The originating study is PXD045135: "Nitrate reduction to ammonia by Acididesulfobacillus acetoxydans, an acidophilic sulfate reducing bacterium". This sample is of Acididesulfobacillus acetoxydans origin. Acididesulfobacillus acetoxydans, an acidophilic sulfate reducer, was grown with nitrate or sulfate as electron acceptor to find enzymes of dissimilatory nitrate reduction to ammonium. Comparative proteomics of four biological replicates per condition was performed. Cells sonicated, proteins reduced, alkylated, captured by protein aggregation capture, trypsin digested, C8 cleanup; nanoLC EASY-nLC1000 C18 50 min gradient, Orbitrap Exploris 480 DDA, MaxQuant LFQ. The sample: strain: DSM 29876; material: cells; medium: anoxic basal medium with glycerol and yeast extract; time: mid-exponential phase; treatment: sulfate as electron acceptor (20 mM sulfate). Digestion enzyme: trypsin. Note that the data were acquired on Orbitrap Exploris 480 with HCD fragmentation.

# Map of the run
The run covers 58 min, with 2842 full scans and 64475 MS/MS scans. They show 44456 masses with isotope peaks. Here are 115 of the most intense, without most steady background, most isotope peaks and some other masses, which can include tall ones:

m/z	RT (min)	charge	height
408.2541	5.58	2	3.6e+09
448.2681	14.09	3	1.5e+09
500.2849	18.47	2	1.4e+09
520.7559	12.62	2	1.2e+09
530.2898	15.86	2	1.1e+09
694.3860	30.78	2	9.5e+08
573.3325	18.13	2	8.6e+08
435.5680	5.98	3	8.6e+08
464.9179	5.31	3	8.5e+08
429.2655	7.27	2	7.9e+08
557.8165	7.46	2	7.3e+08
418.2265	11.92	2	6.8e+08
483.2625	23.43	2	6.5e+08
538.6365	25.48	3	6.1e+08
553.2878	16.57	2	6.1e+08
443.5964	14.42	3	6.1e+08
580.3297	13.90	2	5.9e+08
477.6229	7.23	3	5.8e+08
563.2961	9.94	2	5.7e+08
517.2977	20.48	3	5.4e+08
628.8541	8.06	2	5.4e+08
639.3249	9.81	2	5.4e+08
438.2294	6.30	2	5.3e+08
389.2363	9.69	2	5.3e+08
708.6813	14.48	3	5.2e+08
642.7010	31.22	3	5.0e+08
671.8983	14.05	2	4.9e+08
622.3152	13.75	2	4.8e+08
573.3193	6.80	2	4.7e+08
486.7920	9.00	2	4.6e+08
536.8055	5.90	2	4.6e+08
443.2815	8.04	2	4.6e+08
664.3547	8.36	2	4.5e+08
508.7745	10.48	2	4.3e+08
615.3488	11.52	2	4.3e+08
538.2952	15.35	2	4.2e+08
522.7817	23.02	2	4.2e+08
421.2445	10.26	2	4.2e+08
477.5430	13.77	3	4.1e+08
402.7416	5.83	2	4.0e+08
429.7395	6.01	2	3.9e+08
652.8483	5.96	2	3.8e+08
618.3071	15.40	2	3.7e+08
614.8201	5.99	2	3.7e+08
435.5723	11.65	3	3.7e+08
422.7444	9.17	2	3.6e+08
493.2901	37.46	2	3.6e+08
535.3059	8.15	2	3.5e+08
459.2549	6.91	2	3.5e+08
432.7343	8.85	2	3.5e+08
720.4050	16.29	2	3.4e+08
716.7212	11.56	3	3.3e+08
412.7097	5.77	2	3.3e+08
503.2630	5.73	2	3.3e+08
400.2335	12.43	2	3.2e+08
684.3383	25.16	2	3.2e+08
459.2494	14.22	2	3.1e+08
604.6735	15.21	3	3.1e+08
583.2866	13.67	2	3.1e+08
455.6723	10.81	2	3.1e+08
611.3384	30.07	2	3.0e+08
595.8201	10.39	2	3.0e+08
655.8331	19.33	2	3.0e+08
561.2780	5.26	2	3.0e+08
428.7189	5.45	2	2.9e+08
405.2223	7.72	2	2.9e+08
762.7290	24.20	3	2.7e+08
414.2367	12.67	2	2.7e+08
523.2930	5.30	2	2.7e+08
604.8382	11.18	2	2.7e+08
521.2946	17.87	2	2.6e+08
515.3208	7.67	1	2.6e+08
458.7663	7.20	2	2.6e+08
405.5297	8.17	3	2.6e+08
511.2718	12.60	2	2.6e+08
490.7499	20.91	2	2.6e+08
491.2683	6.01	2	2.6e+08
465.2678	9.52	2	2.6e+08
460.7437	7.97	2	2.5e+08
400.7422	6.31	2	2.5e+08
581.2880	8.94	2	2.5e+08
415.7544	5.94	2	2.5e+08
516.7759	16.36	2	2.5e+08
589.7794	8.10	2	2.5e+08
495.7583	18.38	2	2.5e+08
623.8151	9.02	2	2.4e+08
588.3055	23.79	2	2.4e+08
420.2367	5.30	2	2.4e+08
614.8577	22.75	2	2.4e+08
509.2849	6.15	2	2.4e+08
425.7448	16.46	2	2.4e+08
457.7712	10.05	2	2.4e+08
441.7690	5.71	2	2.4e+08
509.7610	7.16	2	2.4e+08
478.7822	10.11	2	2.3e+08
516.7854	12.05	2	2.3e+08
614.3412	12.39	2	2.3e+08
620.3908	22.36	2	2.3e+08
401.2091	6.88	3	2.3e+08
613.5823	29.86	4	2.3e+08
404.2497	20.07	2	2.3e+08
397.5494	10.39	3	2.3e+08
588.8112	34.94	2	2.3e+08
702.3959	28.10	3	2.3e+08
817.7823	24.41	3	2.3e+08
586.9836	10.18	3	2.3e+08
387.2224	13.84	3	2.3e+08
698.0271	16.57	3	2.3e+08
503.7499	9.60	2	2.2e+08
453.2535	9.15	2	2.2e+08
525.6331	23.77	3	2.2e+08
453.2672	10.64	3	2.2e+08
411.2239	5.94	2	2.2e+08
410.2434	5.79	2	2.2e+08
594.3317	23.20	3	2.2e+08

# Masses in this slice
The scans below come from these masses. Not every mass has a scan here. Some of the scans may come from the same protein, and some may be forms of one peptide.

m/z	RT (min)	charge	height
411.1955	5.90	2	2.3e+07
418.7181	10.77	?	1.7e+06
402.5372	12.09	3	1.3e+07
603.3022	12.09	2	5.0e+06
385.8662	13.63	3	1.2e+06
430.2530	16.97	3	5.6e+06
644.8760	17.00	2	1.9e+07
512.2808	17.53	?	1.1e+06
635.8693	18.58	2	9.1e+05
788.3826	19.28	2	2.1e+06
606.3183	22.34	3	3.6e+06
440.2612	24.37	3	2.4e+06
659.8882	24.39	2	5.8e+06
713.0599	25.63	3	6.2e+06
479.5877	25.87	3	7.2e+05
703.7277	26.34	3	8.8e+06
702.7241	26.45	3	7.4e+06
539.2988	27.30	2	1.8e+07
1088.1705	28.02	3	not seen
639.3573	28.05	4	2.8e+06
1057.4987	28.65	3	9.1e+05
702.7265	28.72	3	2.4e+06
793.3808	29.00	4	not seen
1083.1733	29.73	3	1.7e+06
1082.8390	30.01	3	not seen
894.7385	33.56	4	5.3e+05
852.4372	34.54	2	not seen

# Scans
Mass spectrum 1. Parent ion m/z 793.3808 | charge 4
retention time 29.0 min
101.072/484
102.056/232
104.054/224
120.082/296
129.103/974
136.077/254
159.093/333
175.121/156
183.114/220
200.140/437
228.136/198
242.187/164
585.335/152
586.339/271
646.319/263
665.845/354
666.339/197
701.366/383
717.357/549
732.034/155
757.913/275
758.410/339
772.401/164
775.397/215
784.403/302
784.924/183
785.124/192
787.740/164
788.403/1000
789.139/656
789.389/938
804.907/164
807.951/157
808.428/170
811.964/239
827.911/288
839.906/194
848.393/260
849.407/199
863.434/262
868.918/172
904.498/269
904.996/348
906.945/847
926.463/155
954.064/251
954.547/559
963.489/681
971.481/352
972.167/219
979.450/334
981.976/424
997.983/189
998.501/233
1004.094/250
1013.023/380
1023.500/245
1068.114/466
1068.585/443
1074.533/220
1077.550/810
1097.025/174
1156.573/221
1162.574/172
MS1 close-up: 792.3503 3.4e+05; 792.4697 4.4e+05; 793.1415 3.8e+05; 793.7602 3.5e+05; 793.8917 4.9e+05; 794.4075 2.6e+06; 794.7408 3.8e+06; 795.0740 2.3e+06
Candidate sequences:
  ANIRELVTWTHPANDEDTQMMAEDNLR | 90%
Fragment annotation: immonium Q = 101.072; immonium E = 102.056; immonium M = 104.054; immonium W = 159.093; y1 = 175.121; b4 2+ = 228.136; y5 = 646.319; b12-NH3 2+ = 701.366; y6 = 717.357; y7 = 848.393; y8 = 979.450; b17 2+ = 981.976; b18-H2O 2+ = 1023.500

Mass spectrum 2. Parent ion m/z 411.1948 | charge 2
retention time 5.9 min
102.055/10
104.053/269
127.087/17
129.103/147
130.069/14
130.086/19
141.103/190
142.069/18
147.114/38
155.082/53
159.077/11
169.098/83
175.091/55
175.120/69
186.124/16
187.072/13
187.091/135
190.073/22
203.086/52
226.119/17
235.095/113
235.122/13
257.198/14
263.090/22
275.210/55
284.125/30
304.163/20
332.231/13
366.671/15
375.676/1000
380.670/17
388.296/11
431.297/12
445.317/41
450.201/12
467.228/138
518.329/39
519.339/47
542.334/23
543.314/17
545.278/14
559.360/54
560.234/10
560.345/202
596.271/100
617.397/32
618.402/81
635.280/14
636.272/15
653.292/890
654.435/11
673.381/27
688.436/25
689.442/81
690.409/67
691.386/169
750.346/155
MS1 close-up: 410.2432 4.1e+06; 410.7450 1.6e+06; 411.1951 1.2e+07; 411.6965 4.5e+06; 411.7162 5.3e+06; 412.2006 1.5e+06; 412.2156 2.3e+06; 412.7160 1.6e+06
Candidate sequences:
  APGEYER | 99%
Fragment annotation: immonium E = 102.055; int PG-CO = 127.087; a2 = 141.103; int PG = 155.082; int GE-CO = 159.077; b2 = 169.098; y1 = 175.120; int GE = 187.072; b3 = 226.119; int PGE = 284.125; y2 = 304.163; y6-H2O 2+ = 366.671; y6 2+ = 375.676; y3-NH3 = 450.201; y3 = 467.228; y4 = 596.271; y5-H2O = 635.280; y5-NH3 = 636.272; y5 = 653.292; y6 = 750.346
Probably mixed in: MAVSVGKK (2+, m/z 410.24): y1 = 147.114; b2 = 203.086; y2 = 275.210; y3 = 332.231; y4 = 431.297; y5 = 518.329; b6 = 545.278; y6 = 617.397; y7 = 688.436

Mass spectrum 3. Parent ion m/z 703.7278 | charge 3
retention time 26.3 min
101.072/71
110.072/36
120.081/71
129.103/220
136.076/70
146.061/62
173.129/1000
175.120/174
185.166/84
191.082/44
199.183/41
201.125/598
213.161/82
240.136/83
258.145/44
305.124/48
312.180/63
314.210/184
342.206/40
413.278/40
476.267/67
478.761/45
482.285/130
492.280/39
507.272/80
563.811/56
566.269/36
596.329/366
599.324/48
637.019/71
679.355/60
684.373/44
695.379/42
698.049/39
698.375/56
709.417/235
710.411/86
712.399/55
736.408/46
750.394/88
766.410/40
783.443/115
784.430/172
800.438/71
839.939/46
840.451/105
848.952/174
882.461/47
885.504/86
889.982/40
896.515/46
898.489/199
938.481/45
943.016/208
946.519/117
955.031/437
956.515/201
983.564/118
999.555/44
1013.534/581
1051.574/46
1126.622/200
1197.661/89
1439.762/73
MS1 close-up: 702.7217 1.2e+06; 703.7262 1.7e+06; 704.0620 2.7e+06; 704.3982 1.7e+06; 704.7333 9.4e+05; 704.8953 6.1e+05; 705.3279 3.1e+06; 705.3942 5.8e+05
Candidate sequences:
  TVLVEKNQALGGW[Trp->Kynurenin]LNGLHR | 90%
Fragment annotation: immonium Q = 101.072; immonium H = 110.072; a2 = 173.129; y1 = 175.120; int VL-CO = 185.166; b2 = 201.125; int VL = 213.161; int EK-H2O = 240.136; int EK = 258.145; int GGW[Trp->Kynurenin] = 305.124; y2 = 312.180; b3 = 314.210; int LVE = 342.206; b4 = 413.278; y8 2+ = 478.761; y4 = 482.285; b9 2+ = 492.280; y9 2+ = 507.272; y10 2+ = 563.811; y5 = 596.329; y11 2+ = 599.324; y17 3+ = 637.019; p-NH3 3+ = 698.049; y6 = 709.417; y14 2+ = 784.430; y15-H2O 2+ = 839.939; y15 2+ = 848.952; y7-NH3 = 882.461; y16-NH3 2+ = 889.982; y16 2+ = 898.489; y17-NH3 2+ = 946.519; y17 2+ = 955.031; y8 = 956.515; b9 = 983.564; y9 = 1013.534; y10 = 1126.622; y11 = 1197.661; y13 = 1439.762

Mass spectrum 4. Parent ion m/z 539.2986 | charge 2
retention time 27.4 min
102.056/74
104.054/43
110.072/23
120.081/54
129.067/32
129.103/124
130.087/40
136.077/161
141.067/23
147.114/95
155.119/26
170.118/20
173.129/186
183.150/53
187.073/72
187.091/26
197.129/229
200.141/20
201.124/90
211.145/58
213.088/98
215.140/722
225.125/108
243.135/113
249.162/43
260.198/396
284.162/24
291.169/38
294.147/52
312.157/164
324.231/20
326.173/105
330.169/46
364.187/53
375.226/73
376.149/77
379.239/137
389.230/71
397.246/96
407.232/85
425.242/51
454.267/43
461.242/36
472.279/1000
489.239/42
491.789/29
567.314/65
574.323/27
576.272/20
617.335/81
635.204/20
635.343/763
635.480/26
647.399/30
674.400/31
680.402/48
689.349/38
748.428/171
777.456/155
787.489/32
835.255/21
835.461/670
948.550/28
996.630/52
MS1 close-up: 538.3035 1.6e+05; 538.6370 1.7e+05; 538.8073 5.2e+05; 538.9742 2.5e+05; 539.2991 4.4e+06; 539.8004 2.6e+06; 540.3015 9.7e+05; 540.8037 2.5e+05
Candidate sequences:
  ELSLYPDLK | 99%
Fragment annotation: a1 = 102.056; y1-H2O = 129.103; y1-NH3 = 130.087; immonium Y = 136.077; y1 = 147.114; int LS-CO = 173.129; int LS = 201.124; int PD = 213.088; a2 = 215.140; b2-H2O = 225.125; b2 = 243.135; y2 = 260.198; b3-H2O = 312.157; int PDL = 326.173; b3 = 330.169; int SLY = 364.187; y3 = 375.226; int YPD = 376.149; b4-H2O = 425.242; y4-H2O = 454.267; int SLYP = 461.242; y4 = 472.279; int LYPD = 489.239; y5-H2O = 617.335; y5 = 635.343; y6 = 748.428; y7 = 835.461; y8 = 948.550

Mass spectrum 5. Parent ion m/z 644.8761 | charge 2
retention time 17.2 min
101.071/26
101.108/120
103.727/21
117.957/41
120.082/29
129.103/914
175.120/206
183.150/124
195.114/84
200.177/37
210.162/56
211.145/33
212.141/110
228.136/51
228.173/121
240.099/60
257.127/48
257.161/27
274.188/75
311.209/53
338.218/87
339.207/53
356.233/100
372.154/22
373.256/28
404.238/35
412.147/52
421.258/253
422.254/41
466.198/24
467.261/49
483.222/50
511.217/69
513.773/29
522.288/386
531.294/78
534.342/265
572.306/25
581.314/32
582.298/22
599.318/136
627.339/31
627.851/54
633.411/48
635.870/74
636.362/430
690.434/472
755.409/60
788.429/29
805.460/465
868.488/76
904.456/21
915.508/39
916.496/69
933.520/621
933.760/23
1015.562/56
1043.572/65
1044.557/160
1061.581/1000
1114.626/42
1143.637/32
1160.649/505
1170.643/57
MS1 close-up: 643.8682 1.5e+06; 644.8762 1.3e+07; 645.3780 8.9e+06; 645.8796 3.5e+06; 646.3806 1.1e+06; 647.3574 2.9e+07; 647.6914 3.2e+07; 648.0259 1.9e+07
Candidate sequences:
  KVQQDGVIFVR | 99%
Fragment annotation: immonium Q = 101.071; a1 = 101.108; immonium F = 120.082; y1 = 175.120; a2 = 200.177; b2-H2O = 210.162; b2-NH3 = 211.145; int VQ = 228.136; b2 = 228.173; int QQ = 257.127; y2-NH3 = 257.161; y2 = 274.188; b3-H2O = 338.218; b3-NH3 = 339.207; b3 = 356.233; int QQD = 372.154; y3 = 421.258; y8 2+ = 467.261; y9-H2O 2+ = 522.288; y9 2+ = 531.294; y4 = 534.342; b5 = 599.318; y5 = 633.411; p-H2O 2+ = 635.870; p-NH3 2+ = 636.362; y6 = 690.434; b7 = 755.409; y7-NH3 = 788.429; y7 = 805.460; b8 = 868.488; y8-H2O = 915.508; y8-NH3 = 916.496; y8 = 933.520; b9 = 1015.562; y9-H2O = 1043.572; y9-NH3 = 1044.557; y9 = 1061.581; b10 = 1114.626; y10 = 1160.649

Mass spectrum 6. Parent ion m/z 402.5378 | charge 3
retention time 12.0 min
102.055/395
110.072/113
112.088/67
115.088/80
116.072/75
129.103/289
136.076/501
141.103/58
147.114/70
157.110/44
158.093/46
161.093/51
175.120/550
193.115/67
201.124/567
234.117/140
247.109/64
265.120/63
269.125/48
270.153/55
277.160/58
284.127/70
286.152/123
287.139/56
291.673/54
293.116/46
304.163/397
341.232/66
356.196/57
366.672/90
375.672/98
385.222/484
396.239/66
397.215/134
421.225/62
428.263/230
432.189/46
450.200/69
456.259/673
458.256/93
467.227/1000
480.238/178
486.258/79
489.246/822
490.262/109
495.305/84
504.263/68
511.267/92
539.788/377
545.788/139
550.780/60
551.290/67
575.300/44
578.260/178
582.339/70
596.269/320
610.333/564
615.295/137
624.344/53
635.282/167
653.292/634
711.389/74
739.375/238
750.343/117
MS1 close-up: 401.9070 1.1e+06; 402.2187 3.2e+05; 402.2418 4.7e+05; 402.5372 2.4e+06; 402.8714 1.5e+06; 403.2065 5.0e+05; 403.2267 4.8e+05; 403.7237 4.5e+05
Against scan 2, this peptide measures about 384.22 Da heavier. Recurring here: that scan's y1, y2, y3, y4, y5, y6 and y6 2+. Shifted by that mass: that scan's b3 to 610.333 (b6 here).
Candidate sequences:
  DLRAPGEYER | 99%
Fragment annotation: immonium E = 102.055; immonium R-NH3 = 112.088; immonium Y = 136.076; y1-H2O = 157.110; y1-NH3 = 158.093; y1 = 175.120; b3 2+ = 193.115; a2 = 201.124; y3 2+ = 234.117; int EY-CO = 265.120; b5 2+ = 277.160; int PGE = 284.127; y2-H2O = 286.152; y2-NH3 = 287.139; int EY = 293.116; y2 = 304.163; int LRA = 341.232; y6-H2O 2+ = 366.672; y6 2+ = 375.672; b3 = 385.222; a4 = 428.263; y3-NH3 = 450.200; b4 = 456.259; y3 = 467.227; y8-H2O 2+ = 480.238; y8 2+ = 489.246; y9 2+ = 545.788; y4-H2O = 578.260; a6 = 582.339; y4 = 596.269; b6 = 610.333; y5-H2O = 635.282; y5 = 653.292; b7 = 739.375; y6 = 750.343

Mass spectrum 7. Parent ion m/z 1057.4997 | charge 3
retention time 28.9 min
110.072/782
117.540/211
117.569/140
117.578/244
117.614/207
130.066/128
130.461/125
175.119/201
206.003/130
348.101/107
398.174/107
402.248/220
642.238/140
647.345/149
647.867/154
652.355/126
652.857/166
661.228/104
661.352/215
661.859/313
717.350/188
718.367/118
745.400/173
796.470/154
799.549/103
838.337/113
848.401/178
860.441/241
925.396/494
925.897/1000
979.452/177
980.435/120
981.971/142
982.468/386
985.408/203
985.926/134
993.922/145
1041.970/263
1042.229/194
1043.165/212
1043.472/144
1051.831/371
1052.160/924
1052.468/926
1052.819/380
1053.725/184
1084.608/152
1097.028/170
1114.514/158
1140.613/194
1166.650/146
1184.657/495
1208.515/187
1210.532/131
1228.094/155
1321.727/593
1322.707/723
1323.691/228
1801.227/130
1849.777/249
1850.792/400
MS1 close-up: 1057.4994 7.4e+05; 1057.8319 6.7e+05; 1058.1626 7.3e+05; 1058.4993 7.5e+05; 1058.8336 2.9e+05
Same neutral mass as scan 1, at another charge and at about the same time. Shared peaks include scan 1's b17 2+, y1, y6, y7 and y8.
Candidate sequences:
  ANIRELVTWTHPANDEDTQMMAEDNLR | 90%
Fragment annotation: immonium H = 110.072; y1 = 175.119; y3 = 402.248; int PANDED = 642.238; b11-H2O 2+ = 652.355; b11-H2O 2+ 13C = 652.857; b11 2+ = 661.352; b11 2+ 13C = 661.859; y6 = 717.350; b13 2+ = 745.400; b7 = 796.470; y7 = 848.401; y16 2+ = 925.396; y16 2+ 13C = 925.897; y8 = 979.452; b17 2+ = 981.971; y17-NH3 2+ = 985.408; y17 2+ = 993.922; p-NH3 3+ = 1051.831; p-NH3 3+ 13C = 1052.160; b10-H2O = 1166.650; b10 = 1184.657; b11 = 1321.727; y16 = 1849.777; y16 13C = 1850.792

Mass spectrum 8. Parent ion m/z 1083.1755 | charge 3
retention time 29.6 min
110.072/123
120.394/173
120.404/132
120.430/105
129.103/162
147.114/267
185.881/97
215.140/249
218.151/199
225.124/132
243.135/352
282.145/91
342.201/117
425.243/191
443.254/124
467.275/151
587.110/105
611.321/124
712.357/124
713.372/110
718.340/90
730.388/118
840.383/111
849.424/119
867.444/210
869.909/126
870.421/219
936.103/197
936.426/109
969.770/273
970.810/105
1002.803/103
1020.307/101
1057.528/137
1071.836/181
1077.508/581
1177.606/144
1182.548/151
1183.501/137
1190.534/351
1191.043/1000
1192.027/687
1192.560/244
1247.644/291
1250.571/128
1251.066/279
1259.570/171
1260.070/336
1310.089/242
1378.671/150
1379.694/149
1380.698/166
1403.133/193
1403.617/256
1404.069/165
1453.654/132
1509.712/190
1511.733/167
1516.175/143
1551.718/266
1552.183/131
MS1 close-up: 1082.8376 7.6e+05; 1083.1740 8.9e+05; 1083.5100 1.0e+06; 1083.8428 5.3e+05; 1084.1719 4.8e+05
Candidate sequences:
  ELVTWTHPANDEDTQ[Deamidated]MMAEDNLRMSLAK | 50%
  ELVTWTHPANDEDTQMMAEDN[Deamidated]LRMSLAK | 20%
  ELVTWTHPAN[Deamidated]DEDTQMMAEDNLRMSLAK | 10%
  something else | 20%
Positional isomers that this scan does not fully resolve.
Fragment annotation (first sequence): immonium H = 110.072; y1-H2O = 129.103; y1 = 147.114; a2 = 215.140; y2 = 218.151; b2-H2O = 225.124; b2 = 243.135; b3 = 342.201; b4-H2O = 425.243; b4 = 443.254; b5-H2O = 611.321; b6-H2O = 712.357; b6 = 730.388; b7-H2O = 849.424; b7 = 867.444; y15 2+ = 870.421; p-NH3 3+ = 1077.508; y21 2+ = 1191.043; y11 = 1247.644; y22-H2O 2+ = 1250.571; y22-NH3 2+ = 1251.066; y22 2+ = 1259.570; y22 2+ 13C = 1260.070; y23 2+ = 1310.089; y12 = 1378.671; y24 2+ = 1403.133; y25 2+ = 1453.654; y13 = 1509.712

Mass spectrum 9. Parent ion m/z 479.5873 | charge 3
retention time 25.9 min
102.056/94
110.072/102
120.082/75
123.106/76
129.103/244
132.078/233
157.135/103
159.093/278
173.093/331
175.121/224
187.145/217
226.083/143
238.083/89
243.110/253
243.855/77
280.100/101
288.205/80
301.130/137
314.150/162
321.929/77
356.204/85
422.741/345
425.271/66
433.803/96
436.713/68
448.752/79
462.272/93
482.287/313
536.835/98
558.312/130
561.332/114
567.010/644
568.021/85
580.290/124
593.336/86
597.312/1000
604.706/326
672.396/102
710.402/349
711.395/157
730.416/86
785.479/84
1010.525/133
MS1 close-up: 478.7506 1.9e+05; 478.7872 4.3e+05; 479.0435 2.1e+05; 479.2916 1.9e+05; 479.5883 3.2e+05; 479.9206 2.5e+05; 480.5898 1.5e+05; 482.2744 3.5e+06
Candidate sequences:
  NQALGGWLN[Deamidated]GLHR | 98%
Fragment annotation: immonium H = 110.072; immonium W = 159.093; y1 = 175.121; b2-NH3 = 226.083; b2 = 243.110; int GGW = 301.130; b3 = 314.150; y3 = 425.271; y4 = 482.287; y5-NH3 = 580.290; y5 = 597.312; y6 = 710.402; y9 = 1010.525

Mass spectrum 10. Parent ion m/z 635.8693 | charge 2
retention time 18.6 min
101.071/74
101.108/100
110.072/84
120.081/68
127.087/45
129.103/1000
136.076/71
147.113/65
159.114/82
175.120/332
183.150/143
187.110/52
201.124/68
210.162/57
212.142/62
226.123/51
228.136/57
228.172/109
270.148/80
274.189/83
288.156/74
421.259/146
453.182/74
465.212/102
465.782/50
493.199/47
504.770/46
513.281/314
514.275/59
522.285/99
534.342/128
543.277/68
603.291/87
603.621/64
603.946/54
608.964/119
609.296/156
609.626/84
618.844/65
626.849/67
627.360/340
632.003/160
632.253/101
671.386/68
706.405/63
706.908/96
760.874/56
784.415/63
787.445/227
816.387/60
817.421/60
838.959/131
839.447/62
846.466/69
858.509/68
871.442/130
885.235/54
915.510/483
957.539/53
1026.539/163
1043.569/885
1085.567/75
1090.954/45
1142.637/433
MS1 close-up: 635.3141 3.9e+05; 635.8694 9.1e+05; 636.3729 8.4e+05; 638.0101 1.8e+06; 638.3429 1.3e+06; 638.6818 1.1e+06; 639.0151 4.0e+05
Against scan 5, the neutral mass is about 18.01 Da lighter. The peaks in common include scan 5's b2, y1, y2, y3 and y4. Moved by the same mass, divided by the ion's charge: scan 5's y7 to 787.445, y8 to 915.510, y9 to 1043.569, y9 2+ to 522.285, y10 to 1142.637.
Candidate sequences:
  KVQQD[Dehydrated]GVIFVR | 85%
  something else | 15%
Fragment annotation: immonium Q = 101.071; a1 = 101.108; immonium F = 120.081; y1 = 175.120; b2-H2O = 210.162; int VQ = 228.136; b2 = 228.172; y2 = 274.189; y3 = 421.259; y9-H2O 2+ = 513.281; y9 2+ = 522.285; y4 = 534.342; p-NH3 2+ = 627.360; y7 = 787.445; y8 = 915.510; y9-NH3 = 1026.539; y9 = 1043.569; y10 = 1142.637

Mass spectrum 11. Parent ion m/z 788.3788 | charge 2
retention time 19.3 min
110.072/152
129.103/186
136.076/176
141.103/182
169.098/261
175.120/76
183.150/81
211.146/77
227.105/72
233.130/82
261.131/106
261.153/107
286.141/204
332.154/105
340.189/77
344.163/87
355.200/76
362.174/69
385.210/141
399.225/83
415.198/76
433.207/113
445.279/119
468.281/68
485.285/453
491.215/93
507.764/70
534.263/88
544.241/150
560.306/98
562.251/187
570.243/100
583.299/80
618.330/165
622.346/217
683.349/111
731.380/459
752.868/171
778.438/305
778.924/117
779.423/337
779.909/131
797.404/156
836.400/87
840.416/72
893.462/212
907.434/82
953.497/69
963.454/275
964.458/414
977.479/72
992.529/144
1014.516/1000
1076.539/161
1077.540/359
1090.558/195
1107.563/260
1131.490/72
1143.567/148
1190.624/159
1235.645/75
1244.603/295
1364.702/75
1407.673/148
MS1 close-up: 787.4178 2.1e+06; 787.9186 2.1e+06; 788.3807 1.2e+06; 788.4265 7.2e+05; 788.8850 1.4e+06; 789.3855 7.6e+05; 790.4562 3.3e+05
Candidate sequences:
  APYTEPEEVDIANK | 90%
Fragment annotation: y1-H2O = 129.103; immonium Y = 136.076; a2 = 141.103; b2 = 169.098; y2 = 261.153; int PYT-H2O = 344.163; int PYT = 362.174; int VDIA = 399.225; b4-H2O = 415.198; b4 = 433.207; y4 = 445.279; int PYTE = 491.215; y9 2+ = 507.764; b5-H2O = 544.241; y5 = 560.306; b5 = 562.251; int PEEVD = 570.243; y13 2+ = 752.868; y9 = 1014.516; b10 = 1131.490; y10 = 1143.567; y11 = 1244.603; y12 = 1407.673
Probably mixed in: VGEVILGATSEQGGTR (2+, m/z 787.42): y1 = 175.120; b3 = 286.141; b4 = 385.210; y10 = 963.454; y11 = 1076.539

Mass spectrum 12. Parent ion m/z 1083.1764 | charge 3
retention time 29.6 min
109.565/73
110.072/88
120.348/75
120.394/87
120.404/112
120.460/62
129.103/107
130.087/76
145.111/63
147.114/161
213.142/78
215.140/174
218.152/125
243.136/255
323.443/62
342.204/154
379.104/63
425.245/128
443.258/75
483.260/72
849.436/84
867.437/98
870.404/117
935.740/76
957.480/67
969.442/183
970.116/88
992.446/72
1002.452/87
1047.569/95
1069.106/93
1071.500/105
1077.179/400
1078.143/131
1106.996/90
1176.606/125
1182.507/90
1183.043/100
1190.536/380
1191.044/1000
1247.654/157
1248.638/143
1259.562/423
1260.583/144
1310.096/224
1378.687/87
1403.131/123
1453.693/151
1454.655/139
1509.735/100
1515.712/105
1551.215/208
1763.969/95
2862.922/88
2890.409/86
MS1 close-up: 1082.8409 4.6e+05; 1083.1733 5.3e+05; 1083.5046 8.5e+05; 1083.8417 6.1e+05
Candidate sequences:
  ELVTWTHPANDEDTQ[Deamidated]MMAEDNLRMSLAK | 80%
  something else | 20%
Fragment annotation: immonium H = 110.072; y1-H2O = 129.103; y1-NH3 = 130.087; y1 = 147.114; a2 = 215.140; y2 = 218.152; b2 = 243.136; b3 = 342.204; b4-H2O = 425.245; b4 = 443.258; b7-H2O = 849.436; b7 = 867.437; y15 2+ = 870.404; y25 3+ = 969.442; y17 2+ = 992.446; y9 = 1047.569; p-H2O 3+ = 1077.179; y19 2+ = 1106.996; y10 = 1176.606; y21-NH3 2+ = 1182.507; y21 2+ = 1191.044; y11 = 1247.654; y22 2+ = 1259.562; y23 2+ = 1310.096; y12 = 1378.687; y24 2+ = 1403.131; y13 = 1509.735; b27 2+ = 1551.215

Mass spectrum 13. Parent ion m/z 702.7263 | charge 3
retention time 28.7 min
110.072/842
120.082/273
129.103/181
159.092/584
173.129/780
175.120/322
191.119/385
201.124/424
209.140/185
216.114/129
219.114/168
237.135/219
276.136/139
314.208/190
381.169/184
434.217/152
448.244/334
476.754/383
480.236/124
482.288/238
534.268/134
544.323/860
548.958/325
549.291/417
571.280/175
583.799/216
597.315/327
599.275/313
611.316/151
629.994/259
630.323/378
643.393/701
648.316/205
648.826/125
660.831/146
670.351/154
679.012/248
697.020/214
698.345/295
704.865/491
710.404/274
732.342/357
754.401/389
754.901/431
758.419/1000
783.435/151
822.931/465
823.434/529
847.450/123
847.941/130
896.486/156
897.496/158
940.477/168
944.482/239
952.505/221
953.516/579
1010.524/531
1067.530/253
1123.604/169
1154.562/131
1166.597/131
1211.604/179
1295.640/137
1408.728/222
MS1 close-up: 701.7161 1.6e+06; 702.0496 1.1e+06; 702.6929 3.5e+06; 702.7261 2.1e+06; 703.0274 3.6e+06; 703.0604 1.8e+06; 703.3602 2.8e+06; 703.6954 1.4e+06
Compared with scan 9, the neutral mass is about 669.42 Da heavier. The peaks in common include scan 9's y1, y4, y5, y6 and y9.
Candidate sequences:
  TVLVEKNQALGGWLN[Deamidated]GLHR | 55%
  something else | 45%
Fragment annotation: immonium H = 110.072; immonium W = 159.092; a2 = 173.129; y1 = 175.120; b2 = 201.124; b3 = 314.208; b8-NH3 2+ = 448.244; y4 = 482.288; y5 = 597.315; y6 = 710.404; y15 2+ = 847.450; y7 = 896.486; y7 13C = 897.496; y17 2+ = 953.516; y9 = 1010.524; y10 = 1123.604

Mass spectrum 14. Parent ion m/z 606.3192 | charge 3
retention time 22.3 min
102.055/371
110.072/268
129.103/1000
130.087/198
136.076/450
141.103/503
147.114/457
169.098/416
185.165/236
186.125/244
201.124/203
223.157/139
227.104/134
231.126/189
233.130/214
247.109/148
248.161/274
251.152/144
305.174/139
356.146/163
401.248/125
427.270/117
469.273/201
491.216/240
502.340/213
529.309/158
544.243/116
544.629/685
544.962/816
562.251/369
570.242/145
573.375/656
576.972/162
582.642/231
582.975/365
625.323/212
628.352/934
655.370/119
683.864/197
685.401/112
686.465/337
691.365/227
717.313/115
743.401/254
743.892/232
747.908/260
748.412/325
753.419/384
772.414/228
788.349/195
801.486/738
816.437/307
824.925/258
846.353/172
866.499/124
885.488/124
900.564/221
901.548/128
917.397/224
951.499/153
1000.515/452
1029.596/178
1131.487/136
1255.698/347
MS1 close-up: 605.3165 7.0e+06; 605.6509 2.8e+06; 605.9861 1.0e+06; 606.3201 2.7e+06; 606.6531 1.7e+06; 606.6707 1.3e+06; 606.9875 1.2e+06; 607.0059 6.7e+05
Against scan 11, this peptide measures about 241.19 Da heavier. Shared peaks include scan 11's b2, b5 and b10. Moved by the same mass, divided by the ion's charge: scan 11's y2 to 502.340 (y4 here), y4 to 686.465 (y6 here), y5 to 801.486 (y7 here), y9 to 1255.698 (y11 here), y9 2+ to 628.352 (y11 2+ here).
Candidate sequences:
  APYTEPEEVDIANKIK | 99%
Fragment annotation: immonium E = 102.055; y1-H2O = 129.103; y1-NH3 = 130.087; immonium Y = 136.076; a2 = 141.103; y1 = 147.114; b2 = 169.098; int EP = 227.104; int EPE = 356.146; y7 2+ = 401.248; int IANK = 427.270; int PYTE = 491.216; y4 = 502.340; b5-H2O = 544.243; b5 = 562.251; int PEEVD = 570.242; y5 = 573.375; y15 3+ = 582.642; y15 3+ 13C = 582.975; y11 2+ = 628.352; y12-H2O 2+ = 683.864; y6 = 686.465; int PYTEPE = 717.313; y13 2+ = 743.401; b7 = 788.349; y7 = 801.486; y14 2+ = 824.925; y8 = 900.564; b8 = 917.397; y9 = 1029.596; b10 = 1131.487; y11 = 1255.698
Probably mixed in: GKHIEVTDALKDYVTK (3+, m/z 606.34): b2 = 186.125; y2 = 248.161; y5 = 625.323; y6 = 753.419; y7 = 866.499; b9 = 951.499

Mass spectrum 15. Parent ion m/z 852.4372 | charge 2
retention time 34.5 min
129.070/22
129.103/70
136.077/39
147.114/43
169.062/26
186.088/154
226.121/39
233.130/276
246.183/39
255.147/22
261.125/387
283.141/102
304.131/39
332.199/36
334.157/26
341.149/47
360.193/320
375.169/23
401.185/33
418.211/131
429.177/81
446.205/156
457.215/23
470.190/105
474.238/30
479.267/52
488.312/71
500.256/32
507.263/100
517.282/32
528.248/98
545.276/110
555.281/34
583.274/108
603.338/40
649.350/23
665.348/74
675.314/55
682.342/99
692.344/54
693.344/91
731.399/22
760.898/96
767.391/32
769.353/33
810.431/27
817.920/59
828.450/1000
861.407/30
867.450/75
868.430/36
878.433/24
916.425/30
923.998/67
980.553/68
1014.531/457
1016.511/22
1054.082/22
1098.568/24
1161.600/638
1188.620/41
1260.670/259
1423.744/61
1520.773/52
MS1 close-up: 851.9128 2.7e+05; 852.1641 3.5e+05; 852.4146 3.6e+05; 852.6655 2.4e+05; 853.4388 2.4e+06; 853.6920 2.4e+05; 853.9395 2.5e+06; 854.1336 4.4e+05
Candidate sequences:
  KAPYTEPEEVDIANK | 60%
  something else | 40%
Fragment annotation: y1-H2O = 129.103; immonium Y = 136.077; y1 = 147.114; y3 = 332.199; b8 = 916.425

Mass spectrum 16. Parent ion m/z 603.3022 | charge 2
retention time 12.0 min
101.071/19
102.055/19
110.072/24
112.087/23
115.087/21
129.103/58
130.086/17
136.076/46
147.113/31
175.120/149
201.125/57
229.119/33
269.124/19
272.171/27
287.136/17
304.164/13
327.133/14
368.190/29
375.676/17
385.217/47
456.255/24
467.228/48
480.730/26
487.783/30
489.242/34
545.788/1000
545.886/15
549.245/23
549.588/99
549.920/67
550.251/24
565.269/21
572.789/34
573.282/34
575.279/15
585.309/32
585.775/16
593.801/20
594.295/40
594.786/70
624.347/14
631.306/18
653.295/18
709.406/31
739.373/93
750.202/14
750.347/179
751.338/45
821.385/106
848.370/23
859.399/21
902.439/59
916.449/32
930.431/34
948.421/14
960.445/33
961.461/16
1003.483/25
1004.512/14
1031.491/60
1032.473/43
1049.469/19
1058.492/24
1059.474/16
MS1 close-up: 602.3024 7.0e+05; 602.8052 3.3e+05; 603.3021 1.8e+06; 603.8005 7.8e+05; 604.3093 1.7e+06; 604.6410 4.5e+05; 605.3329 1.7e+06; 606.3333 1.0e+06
Same neutral mass as scan 6, in a different charge state and at about the same time. Shared peaks include scan 6's y1, y2, y3, y5, y6, y6 2+, y8 2+ and y9 2+.
Candidate sequences:
  DLRAPGEYER | 99%
Fragment annotation: immonium E = 102.055; immonium R-NH3 = 112.087; immonium Y = 136.076; y1 = 175.120; a2 = 201.125; b2 = 229.119; y2-NH3 = 287.136; y2 = 304.164; b3-NH3 = 368.190; y6 2+ = 375.676; b3 = 385.217; b4 = 456.255; y3 = 467.228; y8-NH3 2+ = 480.730; y8 2+ = 489.242; y9 2+ = 545.788; p-H2O 2+ = 594.295; p-NH3 2+ = 594.786; y5 = 653.295; b7 = 739.373; y6 = 750.347; y7 = 821.385; b8 = 902.439; y8-NH3 = 960.445; a9 = 1003.483; b9 = 1031.491

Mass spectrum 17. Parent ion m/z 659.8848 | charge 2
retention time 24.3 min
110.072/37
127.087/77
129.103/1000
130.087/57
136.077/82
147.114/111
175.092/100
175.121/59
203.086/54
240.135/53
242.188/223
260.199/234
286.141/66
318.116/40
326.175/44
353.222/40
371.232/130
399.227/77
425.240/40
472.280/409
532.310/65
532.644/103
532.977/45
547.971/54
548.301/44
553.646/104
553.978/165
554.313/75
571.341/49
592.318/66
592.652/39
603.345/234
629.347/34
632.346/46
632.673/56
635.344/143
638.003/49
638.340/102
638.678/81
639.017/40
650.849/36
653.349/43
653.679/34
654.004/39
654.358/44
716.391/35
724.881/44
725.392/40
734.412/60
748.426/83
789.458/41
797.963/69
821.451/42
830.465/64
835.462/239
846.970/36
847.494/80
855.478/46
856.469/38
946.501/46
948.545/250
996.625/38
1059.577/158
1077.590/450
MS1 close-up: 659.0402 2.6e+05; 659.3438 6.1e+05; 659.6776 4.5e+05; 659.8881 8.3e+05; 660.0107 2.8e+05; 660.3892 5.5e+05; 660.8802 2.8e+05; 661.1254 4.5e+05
Against scan 4, the neutral mass is about 241.17 Da heavier. The peaks in common include scan 4's y1, y2, y4, y5, y6, y7 and y8.
Candidate sequences:
  IKELSLYPDLK | 99%
Fragment annotation: y1-H2O = 129.103; y1-NH3 = 130.087; immonium Y = 136.077; y1 = 147.114; b2 = 242.188; y2 = 260.199; int PDL = 326.175; b3-H2O = 353.222; b3 = 371.232; y4 = 472.280; y10 2+ = 603.345; y5 = 635.344; y6 = 748.426; b7-NH3 = 830.465; y7 = 835.462; b7 = 847.494; y8 = 948.545; b9 = 1059.577; y9 = 1077.590

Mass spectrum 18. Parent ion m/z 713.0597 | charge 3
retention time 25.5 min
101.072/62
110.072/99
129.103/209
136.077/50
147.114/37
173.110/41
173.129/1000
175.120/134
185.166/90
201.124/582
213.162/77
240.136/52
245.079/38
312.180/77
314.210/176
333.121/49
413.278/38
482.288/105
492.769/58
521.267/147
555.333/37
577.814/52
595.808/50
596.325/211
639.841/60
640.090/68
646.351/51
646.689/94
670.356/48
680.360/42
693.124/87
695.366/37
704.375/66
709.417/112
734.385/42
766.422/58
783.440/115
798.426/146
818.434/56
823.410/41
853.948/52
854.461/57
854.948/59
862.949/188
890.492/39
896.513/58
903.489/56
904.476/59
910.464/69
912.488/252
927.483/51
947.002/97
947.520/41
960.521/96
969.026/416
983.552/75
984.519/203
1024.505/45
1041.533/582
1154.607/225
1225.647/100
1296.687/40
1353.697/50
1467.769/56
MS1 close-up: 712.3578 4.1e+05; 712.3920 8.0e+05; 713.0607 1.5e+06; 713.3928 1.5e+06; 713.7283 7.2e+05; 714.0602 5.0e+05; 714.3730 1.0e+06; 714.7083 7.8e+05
Relative to scan 3, this peptide measures about 28.00 Da heavier. The peaks in common include that scan's b3, b4, b9, y1, y2, y4, y5 and y6. Moved by the same mass, divided by the ion's charge: that scan's y8 to 984.519, y9 to 1041.533, y9 2+ to 521.267, y10 to 1154.607, y10 2+ to 577.814.
Candidate sequences:
  TVLVEKNQALGGW[Dioxidation]LNGLHR | 90%
Fragment annotation: immonium Q = 101.072; immonium H = 110.072; a2 = 173.129; y1 = 175.120; int VL-CO = 185.166; b2 = 201.124; int VL = 213.162; y2 = 312.180; b3 = 314.210; int GGW[Dioxidation] = 333.121; b4 = 413.278; y4 = 482.288; y9 2+ = 521.267; y10 2+ = 577.814; y5 = 596.325; y17 3+ = 646.351; y17 3+ 13C = 646.689; y6 = 709.417; y13 2+ = 734.385; y14 2+ = 798.426; y15-H2O 2+ = 853.948; y15 2+ = 862.949; y16-H2O 2+ = 903.489; b17-H2O 2+ = 904.476; y7-NH3 = 910.464; y16 2+ = 912.488; y7 = 927.483; y17-NH3 2+ = 960.521; y17 2+ = 969.026; b9 = 983.552; y8 = 984.519; y9-NH3 = 1024.505; y9 = 1041.533; y10 = 1154.607; y11 = 1225.647; y12 = 1353.697; y13 = 1467.769

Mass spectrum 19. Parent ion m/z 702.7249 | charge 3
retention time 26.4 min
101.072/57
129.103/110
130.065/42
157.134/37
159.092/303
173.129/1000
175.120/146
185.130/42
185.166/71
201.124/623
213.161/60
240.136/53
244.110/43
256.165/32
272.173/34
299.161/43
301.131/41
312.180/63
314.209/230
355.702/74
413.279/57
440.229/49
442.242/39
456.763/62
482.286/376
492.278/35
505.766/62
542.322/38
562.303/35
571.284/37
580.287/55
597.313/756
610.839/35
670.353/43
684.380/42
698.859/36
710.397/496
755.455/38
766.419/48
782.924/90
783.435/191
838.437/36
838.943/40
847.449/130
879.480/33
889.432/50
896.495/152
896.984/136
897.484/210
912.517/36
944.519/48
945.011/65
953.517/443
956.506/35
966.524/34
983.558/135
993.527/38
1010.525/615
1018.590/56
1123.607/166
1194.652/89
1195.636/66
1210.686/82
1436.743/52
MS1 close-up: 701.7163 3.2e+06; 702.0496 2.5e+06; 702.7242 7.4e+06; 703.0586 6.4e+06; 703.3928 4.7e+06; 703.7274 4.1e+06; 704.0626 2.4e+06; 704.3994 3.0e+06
Against scan 9, this peptide measures about 669.41 Da heavier. Shared peaks include that scan's y1, y4, y5, y6 and y9. Moved by the same mass: scan 9's b2 to 912.517 (b8 here), b3 to 983.558 (b9 here).
Candidate sequences:
  TVLVEKNQALGGWLN[Deamidated]GLHR | 99%
Fragment annotation: immonium Q = 101.072; int AL-CO = 157.134; immonium W = 159.092; a2 = 173.129; y1 = 175.120; int AL = 185.130; int VL-CO = 185.166; b2 = 201.124; int VL = 213.161; int GW = 244.110; y5 2+ = 299.161; int GGW = 301.131; y2 = 312.180; b3 = 314.209; y6 2+ = 355.702; b4 = 413.279; y7-NH3 2+ = 440.229; int KNQA = 442.242; b8 2+ = 456.763; y4 = 482.286; b9 2+ = 492.278; y9 2+ = 505.766; b5 = 542.322; y10 2+ = 562.303; y5-NH3 = 580.287; y5 = 597.313; y6 = 710.397; y14 2+ = 782.924; y15-H2O 2+ = 838.437; y15-H2O 2+ 13C = 838.943; y15 2+ = 847.449; y16 2+ = 896.984; y16 2+ 13C = 897.484; b8 = 912.517; y17-H2O 2+ = 944.519; y17-NH3 2+ = 945.011; y17 2+ = 953.517; b18 2+ = 966.524; b9 = 983.558; y9 = 1010.525; y10 = 1123.607; y11 = 1194.652; b12 = 1210.686; y13 = 1436.743

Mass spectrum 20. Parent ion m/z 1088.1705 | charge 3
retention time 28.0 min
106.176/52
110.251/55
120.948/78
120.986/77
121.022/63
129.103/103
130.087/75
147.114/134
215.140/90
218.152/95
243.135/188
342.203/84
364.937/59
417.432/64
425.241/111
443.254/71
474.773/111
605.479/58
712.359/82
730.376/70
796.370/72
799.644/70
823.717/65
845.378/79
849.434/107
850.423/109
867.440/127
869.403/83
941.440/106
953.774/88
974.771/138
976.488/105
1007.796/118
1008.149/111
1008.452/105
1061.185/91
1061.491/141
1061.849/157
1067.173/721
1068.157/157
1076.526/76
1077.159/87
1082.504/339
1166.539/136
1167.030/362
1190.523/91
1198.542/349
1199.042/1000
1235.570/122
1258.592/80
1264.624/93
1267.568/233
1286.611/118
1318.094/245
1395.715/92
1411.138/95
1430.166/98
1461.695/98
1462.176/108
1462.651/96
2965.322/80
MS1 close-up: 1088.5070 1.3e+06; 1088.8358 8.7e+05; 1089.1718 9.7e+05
Candidate sequences:
  ELVTWTHPANDEDTQMMAEDNLRM[Oxidation]SLAK | 60%
  ELVTWTHPANDEDTQMM[Oxidation]AEDNLRMSLAK | 20%
  ELVTWTHPANDEDTQM[Oxidation]MAEDNLRMSLAK | 10%
Positional isomers that this scan does not fully resolve.
Fragment annotation (first sequence): y1-H2O = 129.103; y1-NH3 = 130.087; y1 = 147.114; a2 = 215.140; y2 = 218.152; b2 = 243.135; b3 = 342.203; b4-H2O = 425.241; b4 = 443.254; y8 2+ = 474.773; b6-H2O = 712.359; b6 = 730.376; b14-H2O 2+ = 796.370; b7-H2O = 849.434; b7 = 867.440; b15 2+ = 869.403; p-NH3 3+ = 1082.504; y21-CH4SO 2+ = 1166.539; y21 2+ = 1198.542; b11 = 1264.624

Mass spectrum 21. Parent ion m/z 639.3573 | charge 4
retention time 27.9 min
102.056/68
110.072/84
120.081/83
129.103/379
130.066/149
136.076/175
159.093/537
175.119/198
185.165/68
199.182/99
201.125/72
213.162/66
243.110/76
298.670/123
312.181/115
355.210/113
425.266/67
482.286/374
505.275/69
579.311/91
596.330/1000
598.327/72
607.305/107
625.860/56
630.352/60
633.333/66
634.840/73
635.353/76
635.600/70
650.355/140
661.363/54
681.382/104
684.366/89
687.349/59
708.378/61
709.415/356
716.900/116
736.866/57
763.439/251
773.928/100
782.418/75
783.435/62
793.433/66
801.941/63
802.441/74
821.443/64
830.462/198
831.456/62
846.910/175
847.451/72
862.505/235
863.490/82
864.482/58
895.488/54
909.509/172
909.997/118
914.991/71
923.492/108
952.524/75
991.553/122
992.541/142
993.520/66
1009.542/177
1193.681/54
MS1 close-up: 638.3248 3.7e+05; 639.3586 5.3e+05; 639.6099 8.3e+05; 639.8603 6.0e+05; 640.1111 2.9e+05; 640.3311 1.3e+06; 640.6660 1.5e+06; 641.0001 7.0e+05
Against scan 18, the neutral mass is about 417.24 Da heavier. Recurring here: scan 18's y1, y2, y4, y5 and y6.
Candidate sequences:
  TGYKTVLVEKNQALGGWLNGLHR | 99%
Fragment annotation: immonium E = 102.056; immonium H = 110.072; immonium Y = 136.076; immonium W = 159.093; y1 = 175.119; int VL-CO = 185.165; int TV = 201.125; int VL = 213.162; int NQ = 243.110; y5 2+ = 298.670; y2 = 312.181; y6 2+ = 355.210; y3 = 425.266; y4 = 482.286; y9 2+ = 505.275; y5-NH3 = 579.311; y5 = 596.330; b6-NH3 = 633.333; p-H2O 4+ = 634.840; b6 = 650.355; y12 2+ = 661.363; b12 2+ = 681.382; b13-NH3 2+ = 708.378; y6 = 709.415; b13 2+ = 716.900; b7 = 763.439; y14-NH3 2+ = 773.928; y14 2+ = 782.418; b15-NH3 2+ = 793.433; b15 2+ = 801.941; b15 2+ 13C = 802.441; b16-H2O 2+ = 821.443; b16 2+ = 830.462; b8 = 862.505; y7 = 895.488; b17-NH3 2+ = 914.991; b17 2+ = 923.492; y8 = 952.524; b9 = 991.553; y9 = 1009.542; y11 = 1193.681

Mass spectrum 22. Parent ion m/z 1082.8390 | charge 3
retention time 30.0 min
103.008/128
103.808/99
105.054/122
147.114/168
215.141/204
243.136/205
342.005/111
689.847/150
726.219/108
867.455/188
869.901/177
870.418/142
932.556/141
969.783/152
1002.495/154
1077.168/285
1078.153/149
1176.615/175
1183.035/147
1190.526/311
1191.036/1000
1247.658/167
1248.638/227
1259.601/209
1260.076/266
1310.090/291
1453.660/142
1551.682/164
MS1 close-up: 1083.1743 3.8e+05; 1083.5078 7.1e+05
Candidate sequences:
  ELVTWTHPANDEDTQMMAEDNLRMSLAK | 90%
Fragment annotation: y1 = 147.114; a2 = 215.141; b2 = 243.136; y12 2+ = 689.847; b7 = 867.455; y15 2+ = 869.901; y8 = 932.556; p-NH3 3+ = 1077.168; y10 = 1176.615; y21 2+ = 1190.526; y11 = 1247.658

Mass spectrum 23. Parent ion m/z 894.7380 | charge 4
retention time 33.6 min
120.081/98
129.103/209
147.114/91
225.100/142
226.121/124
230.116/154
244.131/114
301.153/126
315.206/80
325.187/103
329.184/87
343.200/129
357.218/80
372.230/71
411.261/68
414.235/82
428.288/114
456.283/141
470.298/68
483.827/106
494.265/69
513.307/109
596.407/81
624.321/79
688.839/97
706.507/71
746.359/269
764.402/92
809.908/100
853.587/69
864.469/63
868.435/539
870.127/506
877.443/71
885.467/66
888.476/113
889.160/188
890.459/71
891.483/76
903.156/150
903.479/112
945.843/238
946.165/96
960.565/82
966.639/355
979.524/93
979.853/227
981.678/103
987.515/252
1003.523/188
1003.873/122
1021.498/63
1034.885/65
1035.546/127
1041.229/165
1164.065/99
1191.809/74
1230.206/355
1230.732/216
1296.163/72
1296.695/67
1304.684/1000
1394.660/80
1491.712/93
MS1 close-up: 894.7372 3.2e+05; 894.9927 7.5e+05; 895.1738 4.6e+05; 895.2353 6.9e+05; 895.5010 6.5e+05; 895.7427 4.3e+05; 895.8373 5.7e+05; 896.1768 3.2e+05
Candidate sequences:
  VGSVILATGAVPYDATKLDHLAYGKFDNVITAQK | 90%
Fragment annotation: immonium F = 120.081; a2 = 129.103; y1 = 147.114; b3-H2O = 226.121; int ATG = 230.116; b3 = 244.131; int TAQ = 301.153; a4 = 315.206; b4-H2O = 325.187; y3-NH3 = 329.184; b4 = 343.200; int KLD = 357.218; int ITAQ = 414.235; a5 = 428.288; b5 = 456.283; y23 3+ = 870.127; y8 = 888.476; p-NH3 4+ = 890.459; y24 3+ = 903.156; y26 3+ = 945.843; y27 3+ = 979.524; y27 3+ 13C = 979.853; y9 = 1035.546; y23-NH3 2+ = 1296.163; y23 2+ = 1304.684

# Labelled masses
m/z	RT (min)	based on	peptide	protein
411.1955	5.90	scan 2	APGEYER	CoB--CoM heterodisulfide reductase 1 iron-sulfur subunit A (A0A8S0W1S7)
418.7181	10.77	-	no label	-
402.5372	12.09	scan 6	DLRAPGEYER	CoB--CoM heterodisulfide reductase 1 iron-sulfur subunit A (A0A8S0W1S7)
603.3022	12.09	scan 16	DLRAPGEYER	CoB--CoM heterodisulfide reductase 1 iron-sulfur subunit A (A0A8S0W1S7)
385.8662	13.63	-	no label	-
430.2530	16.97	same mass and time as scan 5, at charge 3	KVQQDGVIFVR	CoB--CoM heterodisulfide reductase 1 iron-sulfur subunit A (A0A8S0W1S7)
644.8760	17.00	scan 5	KVQQDGVIFVR	CoB--CoM heterodisulfide reductase 1 iron-sulfur subunit A (A0A8S0W1S7)
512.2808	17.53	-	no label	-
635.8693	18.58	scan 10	KVQQD[Dehydrated]GVIFVR	CoB--CoM heterodisulfide reductase 1 iron-sulfur subunit A (A0A8S0W1S7)
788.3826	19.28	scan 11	APYTEPEEVDIANK	CoB--CoM heterodisulfide reductase 1 iron-sulfur subunit A (A0A8S0W1S7)
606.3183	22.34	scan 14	APYTEPEEVDIANKIK	CoB--CoM heterodisulfide reductase 1 iron-sulfur subunit A (A0A8S0W1S7)
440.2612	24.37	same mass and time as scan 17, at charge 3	IKELSLYPDLK	CoB--CoM heterodisulfide reductase 1 iron-sulfur subunit A (A0A8S0W1S7)
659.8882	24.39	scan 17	IKELSLYPDLK	CoB--CoM heterodisulfide reductase 1 iron-sulfur subunit A (A0A8S0W1S7)
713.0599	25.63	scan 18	TVLVEKNQALGGW[Dioxidation]LNGLHR	CoB--CoM heterodisulfide reductase 1 iron-sulfur subunit A (A0A8S0W1S7)
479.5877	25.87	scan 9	NQALGGWLN[Deamidated]GLHR	CoB--CoM heterodisulfide reductase 1 iron-sulfur subunit A (A0A8S0W1S7)
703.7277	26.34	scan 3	TVLVEKNQALGGW[Trp->Kynurenin]LNGLHR	CoB--CoM heterodisulfide reductase 1 iron-sulfur subunit A (A0A8S0W1S7)
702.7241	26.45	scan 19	TVLVEKNQALGGWLN[Deamidated]GLHR	CoB--CoM heterodisulfide reductase 1 iron-sulfur subunit A (A0A8S0W1S7)
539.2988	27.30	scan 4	ELSLYPDLK	CoB--CoM heterodisulfide reductase 1 iron-sulfur subunit A (A0A8S0W1S7)
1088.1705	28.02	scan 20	ELVTWTHPANDEDTQMMAEDNLRM[Oxidation]SLAK (site uncertain)	CoB--CoM heterodisulfide reductase 1 iron-sulfur subunit A (A0A8S0W1S7)
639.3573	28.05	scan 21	TGYKTVLVEKNQALGGWLNGLHR	CoB--CoM heterodisulfide reductase 1 iron-sulfur subunit A (A0A8S0W1S7)
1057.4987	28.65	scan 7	ANIRELVTWTHPANDEDTQMMAEDNLR	CoB--CoM heterodisulfide reductase 1 iron-sulfur subunit A (A0A8S0W1S7)
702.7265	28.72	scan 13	TVLVEKNQALGGWLN[Deamidated]GLHR (uncertain)	CoB--CoM heterodisulfide reductase 1 iron-sulfur subunit A (A0A8S0W1S7), if the peptide is right
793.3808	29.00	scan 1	ANIRELVTWTHPANDEDTQMMAEDNLR	CoB--CoM heterodisulfide reductase 1 iron-sulfur subunit A (A0A8S0W1S7)
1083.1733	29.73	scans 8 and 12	ELVTWTHPANDEDTQ[Deamidated]MMAEDNLRMSLAK (uncertain)	CoB--CoM heterodisulfide reductase 1 iron-sulfur subunit A (A0A8S0W1S7), if the peptide is right
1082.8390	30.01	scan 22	ELVTWTHPANDEDTQMMAEDNLRMSLAK	CoB--CoM heterodisulfide reductase 1 iron-sulfur subunit A (A0A8S0W1S7)
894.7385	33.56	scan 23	VGSVILATGAVPYDATKLDHLAYGKFDNVITAQK	CoB--CoM heterodisulfide reductase 1 iron-sulfur subunit A (A0A8S0W1S7)
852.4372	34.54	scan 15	KAPYTEPEEVDIANK (uncertain)	CoB--CoM heterodisulfide reductase 1 iron-sulfur subunit A (A0A8S0W1S7), if the peptide is right

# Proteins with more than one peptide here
- Scans 1, 2, 3, 4, 5, 6, 7, 8, 9, 10, 11, 14, 16, 17, 18, 19, 20, 21, 22 and 23: 13 peptides of CoB--CoM heterodisulfide reductase 1 iron-sulfur subunit A (DEACI_0457, A0A8S0W1S7). These scans cover residues 89-120, 158-180, 186-210, 242-275, 344-353 and 357-367 of its 738 residues. Scans 12, 13 and 15 may belong here too.